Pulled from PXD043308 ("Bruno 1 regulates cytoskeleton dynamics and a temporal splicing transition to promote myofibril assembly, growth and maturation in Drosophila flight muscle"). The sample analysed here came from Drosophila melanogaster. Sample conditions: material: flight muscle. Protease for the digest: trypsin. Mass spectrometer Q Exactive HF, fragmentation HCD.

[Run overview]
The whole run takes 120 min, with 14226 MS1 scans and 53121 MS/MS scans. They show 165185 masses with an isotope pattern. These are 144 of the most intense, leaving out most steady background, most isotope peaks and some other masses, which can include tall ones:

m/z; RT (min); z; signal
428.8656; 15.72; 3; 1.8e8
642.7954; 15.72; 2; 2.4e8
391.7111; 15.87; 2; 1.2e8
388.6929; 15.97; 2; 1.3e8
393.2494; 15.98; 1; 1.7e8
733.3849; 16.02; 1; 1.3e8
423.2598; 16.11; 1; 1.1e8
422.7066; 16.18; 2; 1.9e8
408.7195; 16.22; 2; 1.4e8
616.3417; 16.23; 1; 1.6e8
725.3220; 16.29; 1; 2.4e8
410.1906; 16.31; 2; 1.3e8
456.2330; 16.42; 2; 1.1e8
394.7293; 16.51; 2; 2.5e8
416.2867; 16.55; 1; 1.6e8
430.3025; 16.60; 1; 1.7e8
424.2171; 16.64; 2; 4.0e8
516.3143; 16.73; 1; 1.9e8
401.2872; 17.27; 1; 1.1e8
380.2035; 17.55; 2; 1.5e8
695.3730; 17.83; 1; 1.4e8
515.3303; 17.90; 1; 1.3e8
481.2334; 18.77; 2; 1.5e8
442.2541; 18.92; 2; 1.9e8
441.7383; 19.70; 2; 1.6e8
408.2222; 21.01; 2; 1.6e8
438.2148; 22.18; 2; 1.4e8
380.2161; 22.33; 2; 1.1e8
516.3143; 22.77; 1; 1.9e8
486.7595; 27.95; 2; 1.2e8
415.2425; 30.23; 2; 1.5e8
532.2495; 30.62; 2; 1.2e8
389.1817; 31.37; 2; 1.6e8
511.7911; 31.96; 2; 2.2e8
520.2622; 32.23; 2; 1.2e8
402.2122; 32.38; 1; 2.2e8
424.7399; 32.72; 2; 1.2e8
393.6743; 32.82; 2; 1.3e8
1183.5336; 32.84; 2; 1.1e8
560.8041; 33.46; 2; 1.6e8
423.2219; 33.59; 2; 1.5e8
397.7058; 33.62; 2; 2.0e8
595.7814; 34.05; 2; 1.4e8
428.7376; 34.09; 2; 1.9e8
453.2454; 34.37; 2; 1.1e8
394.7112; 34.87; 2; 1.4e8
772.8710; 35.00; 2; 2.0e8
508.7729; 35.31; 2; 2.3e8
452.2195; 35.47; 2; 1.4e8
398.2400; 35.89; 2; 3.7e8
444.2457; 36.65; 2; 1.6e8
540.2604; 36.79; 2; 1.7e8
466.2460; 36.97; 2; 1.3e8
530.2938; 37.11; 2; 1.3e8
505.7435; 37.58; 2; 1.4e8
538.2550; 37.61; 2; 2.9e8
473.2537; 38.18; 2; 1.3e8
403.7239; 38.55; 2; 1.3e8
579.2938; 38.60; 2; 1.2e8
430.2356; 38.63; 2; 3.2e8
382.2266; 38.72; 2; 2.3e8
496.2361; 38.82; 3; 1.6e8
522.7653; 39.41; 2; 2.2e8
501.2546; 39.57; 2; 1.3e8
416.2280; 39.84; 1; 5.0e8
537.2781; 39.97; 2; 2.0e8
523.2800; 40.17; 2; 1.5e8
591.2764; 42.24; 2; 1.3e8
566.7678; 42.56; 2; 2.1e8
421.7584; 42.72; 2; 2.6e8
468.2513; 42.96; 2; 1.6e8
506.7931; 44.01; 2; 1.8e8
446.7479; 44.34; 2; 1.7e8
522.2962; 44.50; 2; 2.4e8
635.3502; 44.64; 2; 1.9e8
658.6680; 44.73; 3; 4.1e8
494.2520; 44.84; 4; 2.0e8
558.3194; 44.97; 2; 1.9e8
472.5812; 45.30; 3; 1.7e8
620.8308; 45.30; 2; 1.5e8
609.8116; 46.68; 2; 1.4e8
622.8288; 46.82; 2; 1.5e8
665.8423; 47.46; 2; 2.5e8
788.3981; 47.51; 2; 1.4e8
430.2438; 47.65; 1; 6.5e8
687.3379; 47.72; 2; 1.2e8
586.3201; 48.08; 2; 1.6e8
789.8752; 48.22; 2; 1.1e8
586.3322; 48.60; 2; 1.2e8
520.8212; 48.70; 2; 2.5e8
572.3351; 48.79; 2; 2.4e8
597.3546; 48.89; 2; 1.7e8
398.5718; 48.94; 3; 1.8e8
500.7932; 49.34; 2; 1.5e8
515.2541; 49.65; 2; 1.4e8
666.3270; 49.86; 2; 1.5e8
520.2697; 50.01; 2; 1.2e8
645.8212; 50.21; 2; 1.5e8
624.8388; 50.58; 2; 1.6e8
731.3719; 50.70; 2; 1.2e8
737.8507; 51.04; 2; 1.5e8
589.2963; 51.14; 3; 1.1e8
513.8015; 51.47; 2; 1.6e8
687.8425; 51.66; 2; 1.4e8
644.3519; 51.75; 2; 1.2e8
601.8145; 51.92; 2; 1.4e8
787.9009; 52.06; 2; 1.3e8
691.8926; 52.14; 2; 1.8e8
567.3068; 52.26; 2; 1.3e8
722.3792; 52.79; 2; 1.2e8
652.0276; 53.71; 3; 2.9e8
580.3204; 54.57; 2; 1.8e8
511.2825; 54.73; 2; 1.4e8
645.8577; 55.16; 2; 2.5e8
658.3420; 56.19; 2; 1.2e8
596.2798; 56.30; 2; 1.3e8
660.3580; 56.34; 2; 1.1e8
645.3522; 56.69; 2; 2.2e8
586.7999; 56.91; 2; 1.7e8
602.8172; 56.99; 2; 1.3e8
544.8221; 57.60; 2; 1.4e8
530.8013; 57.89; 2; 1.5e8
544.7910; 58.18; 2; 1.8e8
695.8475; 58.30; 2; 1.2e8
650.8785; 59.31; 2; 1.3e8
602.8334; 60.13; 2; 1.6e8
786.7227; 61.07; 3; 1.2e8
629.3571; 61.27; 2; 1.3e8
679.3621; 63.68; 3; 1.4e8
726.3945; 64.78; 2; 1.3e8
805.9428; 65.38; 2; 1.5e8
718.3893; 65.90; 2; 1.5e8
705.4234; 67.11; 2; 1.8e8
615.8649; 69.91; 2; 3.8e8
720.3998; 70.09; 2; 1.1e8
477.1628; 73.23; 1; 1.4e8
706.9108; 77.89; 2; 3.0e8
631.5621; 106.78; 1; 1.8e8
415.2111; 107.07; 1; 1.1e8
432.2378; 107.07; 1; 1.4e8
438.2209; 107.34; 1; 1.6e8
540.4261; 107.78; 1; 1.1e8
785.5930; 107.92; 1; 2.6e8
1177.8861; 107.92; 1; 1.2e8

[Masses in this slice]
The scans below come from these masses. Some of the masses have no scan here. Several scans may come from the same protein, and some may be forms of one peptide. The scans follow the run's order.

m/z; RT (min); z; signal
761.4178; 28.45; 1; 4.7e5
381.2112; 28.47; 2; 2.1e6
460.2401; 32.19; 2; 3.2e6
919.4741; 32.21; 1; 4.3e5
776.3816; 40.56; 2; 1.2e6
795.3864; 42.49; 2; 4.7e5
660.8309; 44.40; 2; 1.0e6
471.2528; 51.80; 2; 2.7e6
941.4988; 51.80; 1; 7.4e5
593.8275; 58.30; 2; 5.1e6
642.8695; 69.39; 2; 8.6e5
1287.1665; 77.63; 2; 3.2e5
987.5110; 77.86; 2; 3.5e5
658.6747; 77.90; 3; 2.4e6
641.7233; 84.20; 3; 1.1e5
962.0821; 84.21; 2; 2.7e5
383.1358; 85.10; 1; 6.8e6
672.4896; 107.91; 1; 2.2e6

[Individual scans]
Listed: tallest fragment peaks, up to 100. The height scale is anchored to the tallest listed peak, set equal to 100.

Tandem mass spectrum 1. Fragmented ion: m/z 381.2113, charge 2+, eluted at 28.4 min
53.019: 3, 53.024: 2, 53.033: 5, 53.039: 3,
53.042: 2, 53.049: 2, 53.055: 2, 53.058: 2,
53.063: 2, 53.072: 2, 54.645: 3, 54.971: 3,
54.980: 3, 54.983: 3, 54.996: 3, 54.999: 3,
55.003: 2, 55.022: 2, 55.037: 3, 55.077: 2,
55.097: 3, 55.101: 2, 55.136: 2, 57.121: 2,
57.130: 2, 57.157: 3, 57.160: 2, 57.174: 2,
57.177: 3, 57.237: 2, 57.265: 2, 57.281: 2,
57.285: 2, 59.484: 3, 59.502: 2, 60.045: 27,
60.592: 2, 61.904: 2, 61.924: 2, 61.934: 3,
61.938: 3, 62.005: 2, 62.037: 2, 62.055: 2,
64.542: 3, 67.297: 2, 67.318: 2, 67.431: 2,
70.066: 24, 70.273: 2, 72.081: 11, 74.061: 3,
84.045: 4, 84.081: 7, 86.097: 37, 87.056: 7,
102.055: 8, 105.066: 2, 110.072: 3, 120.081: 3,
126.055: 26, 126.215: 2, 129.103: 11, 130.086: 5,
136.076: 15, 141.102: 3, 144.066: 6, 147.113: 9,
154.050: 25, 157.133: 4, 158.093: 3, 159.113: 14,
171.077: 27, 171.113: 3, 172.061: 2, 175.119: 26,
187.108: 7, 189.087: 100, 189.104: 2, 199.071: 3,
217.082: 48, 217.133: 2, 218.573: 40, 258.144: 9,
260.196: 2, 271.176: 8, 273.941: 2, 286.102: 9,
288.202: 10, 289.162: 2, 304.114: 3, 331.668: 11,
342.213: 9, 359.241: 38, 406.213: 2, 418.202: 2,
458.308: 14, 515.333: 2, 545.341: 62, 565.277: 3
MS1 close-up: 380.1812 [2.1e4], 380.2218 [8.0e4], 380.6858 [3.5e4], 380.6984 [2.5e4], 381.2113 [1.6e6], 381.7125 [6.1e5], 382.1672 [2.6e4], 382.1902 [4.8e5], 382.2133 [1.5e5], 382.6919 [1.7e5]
Candidate: SESVAIR, near certain
From: RH49330p (Sccpdh2, Q9VG81)
Peaks accounted for: {"60.045": "a1+", "72.081": "imm V", "84.045": "imm E-H2O", "86.097": "imm L/I", "102.055": "imm E", "158.093": "y1-NH3+", "159.113": "SV-CO internal", "171.113": "VA internal", "175.119": "y1+", "187.108": "SV internal", "189.087": "a2+", "199.071": "b2-H2O+", "217.082": "b2+", "258.144": "SVA internal", "271.176": "y2-NH3+", "286.102": "b3-H2O+", "288.202": "y2+", "304.114": "b3+", "342.213": "y3-NH3+", "359.241": "y3+", "458.308": "y4+", "545.341": "y5+"}

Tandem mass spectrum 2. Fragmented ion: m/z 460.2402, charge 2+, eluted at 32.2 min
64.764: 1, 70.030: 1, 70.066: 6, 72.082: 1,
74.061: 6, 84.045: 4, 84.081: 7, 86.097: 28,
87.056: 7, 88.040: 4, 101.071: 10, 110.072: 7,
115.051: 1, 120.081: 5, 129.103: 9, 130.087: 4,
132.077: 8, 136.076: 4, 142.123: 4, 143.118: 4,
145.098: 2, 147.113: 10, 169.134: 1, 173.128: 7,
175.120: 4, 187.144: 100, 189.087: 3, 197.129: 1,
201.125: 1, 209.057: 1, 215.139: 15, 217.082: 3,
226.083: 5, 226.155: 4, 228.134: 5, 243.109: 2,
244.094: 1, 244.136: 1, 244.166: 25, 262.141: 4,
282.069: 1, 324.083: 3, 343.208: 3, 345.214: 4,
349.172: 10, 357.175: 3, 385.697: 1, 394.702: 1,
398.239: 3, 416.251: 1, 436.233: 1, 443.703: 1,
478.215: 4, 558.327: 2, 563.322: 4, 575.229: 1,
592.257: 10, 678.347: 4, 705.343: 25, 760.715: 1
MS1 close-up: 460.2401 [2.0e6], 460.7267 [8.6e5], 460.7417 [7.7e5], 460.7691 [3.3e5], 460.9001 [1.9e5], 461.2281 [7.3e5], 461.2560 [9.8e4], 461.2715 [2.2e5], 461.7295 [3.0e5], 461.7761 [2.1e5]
Candidate: TILNESDK, near certain
From: RH49330p (Sccpdh2, Q9VG81)
Peaks accounted for: {"74.061": "a1+", "84.045": "imm E-H2O", "84.081": "imm K-NH3", "86.097": "imm L/I", "87.056": "imm N", "88.040": "imm D", "129.103": "y1-H2O+", "130.087": "y1-NH3+", "147.113": "y1+", "187.144": "a2+", "189.087": "ES-CO internal", "197.129": "b2-H2O+", "215.139": "b2+", "217.082": "ES internal", "226.083": "NE-H2O internal", "228.134": "LN internal", "244.094": "NE internal", "262.141": "y2+", "349.172": "y3+", "357.175": "LNE internal", "478.215": "y4+", "575.229": "y5-NH3+", "592.257": "y5+", "705.343": "y6+"}
Probably mixed in: NQDFATPK/2 at m/z 460.73, with b2+ 243.109, y2+ 244.166, y3+ 345.214, y4+ 416.251, y5+ 563.322, y6+ 678.347

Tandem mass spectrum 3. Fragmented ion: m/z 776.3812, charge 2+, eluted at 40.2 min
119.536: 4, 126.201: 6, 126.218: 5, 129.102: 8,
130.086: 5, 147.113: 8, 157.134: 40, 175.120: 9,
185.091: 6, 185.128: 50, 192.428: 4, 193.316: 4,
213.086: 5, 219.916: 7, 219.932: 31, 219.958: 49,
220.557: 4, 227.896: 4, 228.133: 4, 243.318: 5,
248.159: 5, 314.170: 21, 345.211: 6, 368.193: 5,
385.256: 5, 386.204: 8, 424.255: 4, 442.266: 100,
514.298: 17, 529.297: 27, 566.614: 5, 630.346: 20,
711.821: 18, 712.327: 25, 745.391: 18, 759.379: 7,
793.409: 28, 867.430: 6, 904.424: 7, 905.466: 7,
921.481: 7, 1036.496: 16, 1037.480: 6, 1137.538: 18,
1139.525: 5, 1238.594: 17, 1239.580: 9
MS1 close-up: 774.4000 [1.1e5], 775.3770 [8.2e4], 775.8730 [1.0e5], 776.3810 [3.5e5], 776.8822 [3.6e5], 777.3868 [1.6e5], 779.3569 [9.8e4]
Candidate: LAETTDQYTSPPTK, near certain
From: RH49330p (Sccpdh2, Q9VG81)
Peaks accounted for: {"129.102": "y1-H2O+", "130.086": "y1-NH3+", "147.113": "y1+", "157.134": "a2+", "185.091": "SP internal", "185.128": "b2+", "248.159": "y2+", "314.170": "b3+", "345.211": "y3+", "424.255": "y4-H2O+", "442.266": "y4+", "529.297": "y5+", "630.346": "y6+", "793.409": "y7+", "1036.496": "y9+", "1137.538": "y10+", "1238.594": "y11+"}

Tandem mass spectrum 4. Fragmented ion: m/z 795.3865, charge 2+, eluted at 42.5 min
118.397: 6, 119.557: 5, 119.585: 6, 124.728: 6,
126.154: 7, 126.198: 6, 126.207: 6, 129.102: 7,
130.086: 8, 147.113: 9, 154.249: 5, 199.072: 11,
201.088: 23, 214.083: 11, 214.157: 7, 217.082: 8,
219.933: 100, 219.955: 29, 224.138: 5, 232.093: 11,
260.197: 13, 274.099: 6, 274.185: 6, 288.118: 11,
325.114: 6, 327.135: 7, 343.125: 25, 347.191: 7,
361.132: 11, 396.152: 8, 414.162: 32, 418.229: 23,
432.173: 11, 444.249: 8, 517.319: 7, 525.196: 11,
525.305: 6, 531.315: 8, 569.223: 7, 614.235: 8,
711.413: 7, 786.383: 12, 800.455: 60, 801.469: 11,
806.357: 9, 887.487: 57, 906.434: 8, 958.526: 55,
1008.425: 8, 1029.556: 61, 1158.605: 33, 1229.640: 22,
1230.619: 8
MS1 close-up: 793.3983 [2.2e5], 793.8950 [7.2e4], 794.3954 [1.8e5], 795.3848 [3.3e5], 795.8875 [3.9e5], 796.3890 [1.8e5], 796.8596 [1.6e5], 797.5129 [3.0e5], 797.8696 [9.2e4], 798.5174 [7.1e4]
Candidate: SGSEAEAASPTALAAEK, near certain
From: UBX domain-containing protein 4 (anon-WO0172774.24, Q9Y114)
Peaks accounted for: {"129.102": "y1-H2O+", "130.086": "y1-NH3+", "147.113": "y1+", "199.072": "SE-H2O internal", "201.088": "EA internal", "214.083": "b3-H2O+", "217.082": "SE internal", "232.093": "b3+", "288.118": "SEA internal", "343.125": "b4-H2O+", "347.191": "y3+", "361.132": "b4+", "414.162": "b5-H2O+", "418.229": "y4+", "432.173": "b5+", "444.249": "y9++", "525.305": "PTALAA internal", "531.315": "y5+", "614.235": "b7-H2O+", "786.383": "parent-H2O++", "800.455": "y8+", "887.487": "y9+", "958.526": "y10+", "1029.556": "y11+", "1158.605": "y12+", "1229.640": "y13+"}

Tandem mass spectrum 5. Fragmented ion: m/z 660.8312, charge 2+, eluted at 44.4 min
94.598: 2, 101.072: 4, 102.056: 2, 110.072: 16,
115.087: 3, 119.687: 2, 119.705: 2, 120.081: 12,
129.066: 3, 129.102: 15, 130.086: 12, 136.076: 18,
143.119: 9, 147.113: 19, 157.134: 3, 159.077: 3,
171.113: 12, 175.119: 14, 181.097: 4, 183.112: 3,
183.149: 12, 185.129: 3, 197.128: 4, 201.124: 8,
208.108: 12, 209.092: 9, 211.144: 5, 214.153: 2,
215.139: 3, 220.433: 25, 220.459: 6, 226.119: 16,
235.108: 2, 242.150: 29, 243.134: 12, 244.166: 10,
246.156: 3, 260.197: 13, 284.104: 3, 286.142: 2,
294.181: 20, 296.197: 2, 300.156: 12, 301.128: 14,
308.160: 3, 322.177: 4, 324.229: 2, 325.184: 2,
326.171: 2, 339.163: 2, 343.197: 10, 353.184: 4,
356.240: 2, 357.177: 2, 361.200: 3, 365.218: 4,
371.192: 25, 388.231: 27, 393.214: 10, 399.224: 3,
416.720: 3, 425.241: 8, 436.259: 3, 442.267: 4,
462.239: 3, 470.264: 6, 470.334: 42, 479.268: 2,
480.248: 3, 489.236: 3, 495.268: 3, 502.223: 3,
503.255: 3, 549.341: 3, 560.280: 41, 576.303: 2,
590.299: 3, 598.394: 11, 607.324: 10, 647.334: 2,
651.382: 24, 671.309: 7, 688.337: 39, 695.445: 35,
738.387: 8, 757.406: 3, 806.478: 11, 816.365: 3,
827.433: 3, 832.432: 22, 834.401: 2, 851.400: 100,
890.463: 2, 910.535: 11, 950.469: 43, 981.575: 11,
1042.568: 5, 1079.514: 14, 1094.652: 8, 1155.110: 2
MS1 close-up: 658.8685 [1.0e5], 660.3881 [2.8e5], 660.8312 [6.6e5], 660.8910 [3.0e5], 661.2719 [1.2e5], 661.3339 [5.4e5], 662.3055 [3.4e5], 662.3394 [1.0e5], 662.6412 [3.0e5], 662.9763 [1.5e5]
Candidate: AGLEVYQGDAAAR, near certain
From: UBX domain-containing protein 4 (anon-WO0172774.24, Q9Y114)
Peaks accounted for: {"101.072": "a2+", "102.056": "imm E", "129.066": "b2+", "136.076": "imm Y", "175.119": "y1+", "214.153": "a3+", "242.150": "b3+", "246.156": "y2+", "300.156": "GLE internal", "343.197": "a4+", "353.184": "b4-H2O+", "371.192": "b4+", "388.231": "y4+", "399.224": "GLEV internal", "442.267": "a5+", "470.264": "b5+", "503.255": "y5+", "560.280": "y6+", "671.309": "y7-NH3+", "688.337": "y7+", "851.400": "y8+", "950.469": "y9+", "1079.514": "y10+"}

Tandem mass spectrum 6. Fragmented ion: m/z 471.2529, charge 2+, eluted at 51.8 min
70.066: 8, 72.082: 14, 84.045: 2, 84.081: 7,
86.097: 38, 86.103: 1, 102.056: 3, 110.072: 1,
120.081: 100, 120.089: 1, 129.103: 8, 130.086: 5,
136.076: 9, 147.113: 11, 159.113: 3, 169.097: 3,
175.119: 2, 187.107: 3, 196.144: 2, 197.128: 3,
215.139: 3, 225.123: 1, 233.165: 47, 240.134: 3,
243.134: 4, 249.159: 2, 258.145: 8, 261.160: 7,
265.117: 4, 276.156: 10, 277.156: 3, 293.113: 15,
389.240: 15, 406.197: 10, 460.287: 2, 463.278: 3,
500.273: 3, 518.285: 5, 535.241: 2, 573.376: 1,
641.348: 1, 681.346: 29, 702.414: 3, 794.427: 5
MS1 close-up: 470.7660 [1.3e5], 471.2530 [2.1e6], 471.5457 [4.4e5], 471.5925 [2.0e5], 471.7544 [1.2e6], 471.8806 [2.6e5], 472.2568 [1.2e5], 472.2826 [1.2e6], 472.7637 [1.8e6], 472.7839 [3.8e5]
Candidate: FLYELEK, near certain
From: RH49330p (Sccpdh2, Q9VG81)
Peaks accounted for: {"84.045": "imm E-H2O", "84.081": "imm K-NH3", "86.097": "imm L/I", "102.056": "imm E", "120.081": "imm F", "129.103": "y1-H2O+", "130.086": "y1-NH3+", "136.076": "imm Y", "147.113": "y1+", "215.139": "EL-CO internal", "225.123": "EL-H2O internal", "233.165": "a2+", "243.134": "EL internal", "249.159": "LY-CO internal", "258.145": "y2-H2O+", "261.160": "b2+", "265.117": "YE-CO internal", "276.156": "y2+", "277.156": "LY internal", "293.113": "YE internal", "389.240": "y3+", "406.197": "LYE internal", "500.273": "y4-H2O+", "518.285": "y4+", "535.241": "YELE internal", "681.346": "y5+", "794.427": "y6+"}

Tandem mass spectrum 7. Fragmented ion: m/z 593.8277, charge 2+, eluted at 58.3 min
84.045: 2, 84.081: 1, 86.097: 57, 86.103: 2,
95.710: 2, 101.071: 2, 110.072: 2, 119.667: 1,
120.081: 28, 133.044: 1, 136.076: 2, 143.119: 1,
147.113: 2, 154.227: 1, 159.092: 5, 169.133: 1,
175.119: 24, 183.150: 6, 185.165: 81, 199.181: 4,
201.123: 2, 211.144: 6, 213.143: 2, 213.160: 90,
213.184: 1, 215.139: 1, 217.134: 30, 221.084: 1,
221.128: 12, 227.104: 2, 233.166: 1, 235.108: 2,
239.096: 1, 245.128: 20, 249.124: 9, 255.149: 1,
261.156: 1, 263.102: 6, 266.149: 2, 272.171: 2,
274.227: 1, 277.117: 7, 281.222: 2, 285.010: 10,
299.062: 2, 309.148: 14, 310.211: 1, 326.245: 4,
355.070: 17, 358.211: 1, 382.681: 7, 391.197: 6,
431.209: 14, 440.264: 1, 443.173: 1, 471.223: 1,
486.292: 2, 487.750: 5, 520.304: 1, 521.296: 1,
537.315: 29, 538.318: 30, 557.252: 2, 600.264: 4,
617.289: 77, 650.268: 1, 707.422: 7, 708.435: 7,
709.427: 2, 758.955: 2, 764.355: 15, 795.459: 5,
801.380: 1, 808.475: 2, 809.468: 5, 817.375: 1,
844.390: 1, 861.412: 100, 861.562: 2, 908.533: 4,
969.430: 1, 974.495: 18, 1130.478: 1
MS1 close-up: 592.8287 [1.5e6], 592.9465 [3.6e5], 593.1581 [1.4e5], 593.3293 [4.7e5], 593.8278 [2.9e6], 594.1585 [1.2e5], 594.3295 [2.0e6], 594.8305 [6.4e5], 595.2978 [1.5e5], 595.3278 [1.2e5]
Candidate: VILPFPETDR, near certain
From: RH49330p (Sccpdh2, Q9VG81)
Peaks accounted for: {"84.045": "imm E-H2O", "86.097": "imm L/I", "120.081": "imm F", "175.119": "y1+", "183.150": "LP-CO internal", "185.165": "a2+", "211.144": "LP internal", "213.160": "b2+", "217.134": "PF-CO internal", "227.104": "PE internal", "245.128": "PF internal", "309.148": "y5++", "326.245": "b3+", "358.211": "LPF internal", "382.681": "y6++", "391.197": "y3+", "431.209": "y7++", "471.223": "PFPE internal", "487.750": "y8++", "600.264": "y5-NH3+", "617.289": "y5+", "764.355": "y6+", "844.390": "y7-NH3+", "861.412": "y7+", "974.495": "y8+"}

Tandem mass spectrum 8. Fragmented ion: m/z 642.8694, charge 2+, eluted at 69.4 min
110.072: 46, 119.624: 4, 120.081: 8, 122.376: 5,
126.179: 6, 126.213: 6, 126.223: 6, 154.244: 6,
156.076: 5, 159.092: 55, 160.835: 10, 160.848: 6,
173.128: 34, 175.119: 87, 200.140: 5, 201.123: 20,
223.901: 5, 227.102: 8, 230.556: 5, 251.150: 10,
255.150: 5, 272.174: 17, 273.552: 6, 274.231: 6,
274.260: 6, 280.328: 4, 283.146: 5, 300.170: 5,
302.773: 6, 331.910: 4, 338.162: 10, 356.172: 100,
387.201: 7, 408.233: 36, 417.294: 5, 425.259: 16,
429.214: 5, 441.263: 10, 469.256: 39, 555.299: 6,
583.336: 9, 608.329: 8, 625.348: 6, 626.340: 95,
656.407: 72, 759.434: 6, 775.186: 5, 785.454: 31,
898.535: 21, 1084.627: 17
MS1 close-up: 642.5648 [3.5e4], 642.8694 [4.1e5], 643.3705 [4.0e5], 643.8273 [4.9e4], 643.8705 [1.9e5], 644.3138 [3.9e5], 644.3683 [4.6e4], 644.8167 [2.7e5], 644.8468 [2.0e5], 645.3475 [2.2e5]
Candidate: TVWLEPLLTGR, near certain
From: glutathione transferase (GstT3, E1JJS1)
Peaks accounted for: {"159.092": "imm W", "173.128": "a2+", "175.119": "y1+", "201.123": "b2+", "227.102": "EP internal", "272.174": "WL-CO internal", "300.170": "WL internal", "387.201": "b3+", "429.214": "WLE internal", "441.263": "y8-NH3++", "583.336": "y10-H2O++", "656.407": "y6+", "785.454": "y7+", "898.535": "y8+", "1084.627": "y9+"}

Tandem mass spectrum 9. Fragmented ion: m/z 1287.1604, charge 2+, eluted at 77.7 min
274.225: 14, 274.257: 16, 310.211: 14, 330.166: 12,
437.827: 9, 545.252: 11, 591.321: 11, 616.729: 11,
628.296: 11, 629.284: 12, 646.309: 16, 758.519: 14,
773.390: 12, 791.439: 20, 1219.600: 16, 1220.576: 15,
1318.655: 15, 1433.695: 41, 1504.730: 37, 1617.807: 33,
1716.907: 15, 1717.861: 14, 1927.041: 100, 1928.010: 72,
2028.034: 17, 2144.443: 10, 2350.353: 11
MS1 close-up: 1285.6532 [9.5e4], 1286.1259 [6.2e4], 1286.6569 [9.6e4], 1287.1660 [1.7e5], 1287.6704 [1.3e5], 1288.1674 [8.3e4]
Candidate: TDLSQTPIVIADVNNEASLLEMAK at M+1, very likely
From: RH49330p (Sccpdh2, Q9VG81)
Peaks accounted for: {"310.211": "PIV internal", "330.166": "b3+", "545.252": "b5+", "591.321": "y5+", "628.296": "b6-H2O+", "629.284": "b6-NH3+", "646.309": "b6+", "791.439": "y7+", "1219.600": "y11+", "1318.655": "y12+", "1433.695": "y13+", "1504.730": "y14+", "1617.807": "y15+", "1716.907": "y16+", "1927.041": "y18+", "2028.034": "y19+"}

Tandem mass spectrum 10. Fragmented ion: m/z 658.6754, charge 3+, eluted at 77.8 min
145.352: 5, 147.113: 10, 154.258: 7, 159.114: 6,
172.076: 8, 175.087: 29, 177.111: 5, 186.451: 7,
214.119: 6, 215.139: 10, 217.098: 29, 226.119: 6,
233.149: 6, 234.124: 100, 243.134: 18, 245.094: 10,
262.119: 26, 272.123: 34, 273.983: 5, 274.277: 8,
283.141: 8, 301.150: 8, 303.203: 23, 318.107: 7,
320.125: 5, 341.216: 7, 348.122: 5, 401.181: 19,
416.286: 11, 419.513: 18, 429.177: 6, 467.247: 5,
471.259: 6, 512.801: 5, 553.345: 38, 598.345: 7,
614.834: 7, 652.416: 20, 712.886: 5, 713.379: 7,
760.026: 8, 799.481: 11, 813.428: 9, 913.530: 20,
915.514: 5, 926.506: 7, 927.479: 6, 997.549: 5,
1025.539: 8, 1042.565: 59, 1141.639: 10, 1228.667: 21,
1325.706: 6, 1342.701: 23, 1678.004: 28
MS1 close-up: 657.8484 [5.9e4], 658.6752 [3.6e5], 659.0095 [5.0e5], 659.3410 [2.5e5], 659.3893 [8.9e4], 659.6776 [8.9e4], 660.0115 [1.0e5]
Candidate: NFDGVVNSVENFVHLGVK, near certain
From: RH49330p (Sccpdh2, Q9VG81)
Peaks accounted for: {"147.113": "y1+", "214.119": "VN internal", "234.124": "a2+", "245.094": "b2-NH3+", "262.119": "b2+", "272.123": "DGV internal", "283.141": "VNS-H2O internal", "301.150": "VNS internal", "303.203": "y3+", "320.125": "FDG internal", "416.286": "y4+", "553.345": "y5+", "614.834": "y11++", "652.416": "y6+", "712.886": "y13-NH3++", "799.481": "y7+", "913.530": "y8+", "1025.539": "y9-NH3+", "1042.565": "y9+", "1141.639": "y10+", "1228.667": "y11+", "1342.701": "y12+"}

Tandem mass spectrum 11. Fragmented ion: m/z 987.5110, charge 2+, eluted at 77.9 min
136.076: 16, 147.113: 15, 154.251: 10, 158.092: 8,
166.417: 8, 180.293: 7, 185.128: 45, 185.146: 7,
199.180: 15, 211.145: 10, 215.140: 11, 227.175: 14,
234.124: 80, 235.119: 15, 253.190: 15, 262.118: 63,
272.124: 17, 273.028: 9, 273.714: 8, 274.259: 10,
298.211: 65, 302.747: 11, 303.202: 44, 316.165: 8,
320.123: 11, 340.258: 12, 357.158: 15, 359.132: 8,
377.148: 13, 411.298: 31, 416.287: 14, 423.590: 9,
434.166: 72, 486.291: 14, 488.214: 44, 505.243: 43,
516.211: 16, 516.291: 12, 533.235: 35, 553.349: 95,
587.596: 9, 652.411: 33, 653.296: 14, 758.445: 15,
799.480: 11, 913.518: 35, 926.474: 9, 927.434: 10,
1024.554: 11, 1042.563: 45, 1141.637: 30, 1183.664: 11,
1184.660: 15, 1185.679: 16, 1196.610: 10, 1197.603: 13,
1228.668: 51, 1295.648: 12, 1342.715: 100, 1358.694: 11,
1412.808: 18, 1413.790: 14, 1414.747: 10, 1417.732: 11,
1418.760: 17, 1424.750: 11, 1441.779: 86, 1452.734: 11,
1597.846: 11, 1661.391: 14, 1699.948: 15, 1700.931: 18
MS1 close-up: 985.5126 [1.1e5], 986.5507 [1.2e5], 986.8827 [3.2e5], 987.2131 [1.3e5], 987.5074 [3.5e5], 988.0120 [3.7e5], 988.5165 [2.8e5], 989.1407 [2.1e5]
Same neutral mass as scan 10, in a different charge state and at about the same time. Recurring here: that scan's y5+, y6+, y7+, y8+, y9+, y10+, y11+ and y12+.
Candidate: NFDGVVNSVENFVHLGVK, near certain
From: RH49330p (Sccpdh2, Q9VG81)
Peaks accounted for: {"147.113": "y1+", "234.124": "a2+", "262.118": "b2+", "272.124": "DGV internal", "303.202": "y3+", "320.123": "FDG internal", "359.132": "b3-H2O+", "377.148": "b3+", "416.287": "y4+", "434.166": "b4+", "505.243": "a5+", "516.211": "b5-NH3+", "533.235": "b5+", "553.349": "y5+", "652.411": "y6+", "799.480": "y7+", "913.518": "y8+", "1024.554": "y9-H2O+", "1042.563": "y9+", "1141.637": "y10+", "1228.668": "y11+", "1342.715": "y12+", "1424.750": "y13-NH3+", "1441.779": "y13+"}

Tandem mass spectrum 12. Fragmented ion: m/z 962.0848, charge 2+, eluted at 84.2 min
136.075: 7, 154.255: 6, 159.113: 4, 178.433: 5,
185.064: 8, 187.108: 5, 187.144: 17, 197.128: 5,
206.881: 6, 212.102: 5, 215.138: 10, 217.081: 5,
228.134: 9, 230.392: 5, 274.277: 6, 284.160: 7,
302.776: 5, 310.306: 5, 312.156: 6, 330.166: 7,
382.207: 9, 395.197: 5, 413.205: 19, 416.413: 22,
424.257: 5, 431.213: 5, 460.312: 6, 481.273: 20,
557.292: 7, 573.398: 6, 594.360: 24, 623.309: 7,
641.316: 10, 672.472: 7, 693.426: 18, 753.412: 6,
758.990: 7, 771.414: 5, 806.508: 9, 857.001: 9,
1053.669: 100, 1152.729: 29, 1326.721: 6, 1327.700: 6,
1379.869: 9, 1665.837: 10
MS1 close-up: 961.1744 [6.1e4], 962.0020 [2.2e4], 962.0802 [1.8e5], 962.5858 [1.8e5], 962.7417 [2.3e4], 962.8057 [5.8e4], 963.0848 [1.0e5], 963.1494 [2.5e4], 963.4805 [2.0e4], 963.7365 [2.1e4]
Candidate: TLSELNLVPNAVVLVLTK, very likely
From: a variant or close relative of UBX domain-containing protein 4 (anon-WO0172774.24, Q9Y114)
Peaks accounted for: {"187.144": "a2+", "197.128": "b2-H2O+", "212.102": "PN internal", "215.138": "b2+", "217.081": "SE internal", "228.134": "LN internal", "284.160": "b3-H2O+", "312.156": "LSE-H2O internal", "330.166": "LSE internal", "382.207": "VPNA internal", "413.205": "b4-H2O+", "424.257": "NLVP internal", "431.213": "b4+", "460.312": "y4+", "481.273": "PNAVV internal", "573.398": "y5+", "594.360": "PNAVVL internal", "641.316": "b6-NH3+", "672.472": "y6+", "753.412": "b7-H2O+", "771.414": "b7+", "1053.669": "y10+", "1152.729": "y11+", "1379.869": "y13+"}

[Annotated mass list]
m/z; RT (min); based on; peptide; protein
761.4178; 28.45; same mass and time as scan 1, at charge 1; SESVAIR; Sccpdh2
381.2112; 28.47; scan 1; SESVAIR; Sccpdh2
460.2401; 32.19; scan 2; TILNESDK; Sccpdh2
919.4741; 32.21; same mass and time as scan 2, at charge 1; TILNESDK; Sccpdh2
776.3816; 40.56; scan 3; LAETTDQYTSPPTK; Sccpdh2
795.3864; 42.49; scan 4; SGSEAEAASPTALAAEK; UBX domain-containing protein 4 (Q9Y114)
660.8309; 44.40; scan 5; AGLEVYQGDAAAR; UBX domain-containing protein 4 (Q9Y114)
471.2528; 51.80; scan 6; FLYELEK; Sccpdh2
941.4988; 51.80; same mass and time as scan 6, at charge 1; FLYELEK; Sccpdh2
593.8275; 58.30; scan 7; VILPFPETDR; Sccpdh2
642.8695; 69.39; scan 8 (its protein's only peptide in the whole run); TVWLEPLLTGR; GstT3 (rests on one peptide)
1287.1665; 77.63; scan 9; TDLSQTPIVIADVNNEASLLEMAK at M+1; Sccpdh2
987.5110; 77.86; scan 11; NFDGVVNSVENFVHLGVK; Sccpdh2
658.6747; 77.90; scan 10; NFDGVVNSVENFVHLGVK; Sccpdh2
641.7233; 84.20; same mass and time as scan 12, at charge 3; TLSELNLVPNAVVLVLTK; a variant or close relative of UBX domain-containing protein 4 (Q9Y114)
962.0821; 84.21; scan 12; TLSELNLVPNAVVLVLTK; a variant or close relative of UBX domain-containing protein 4 (Q9Y114)
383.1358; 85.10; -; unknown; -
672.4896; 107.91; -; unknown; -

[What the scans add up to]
- Scans 1, 2, 3, 6, 7, 9, 10 and 11: 7 peptides of RH49330p (Sccpdh2, Q9VG81). These scans cover residues 57-80, 159-176, 203-209, 240-249, 258-264, 347-360 and 386-393 of its 431 residues.
- Scans 4, 5 and 12: 3 peptides of UBX domain-containing protein 4 (anon-WO0172774.24, Q9Y114) or of its close relatives.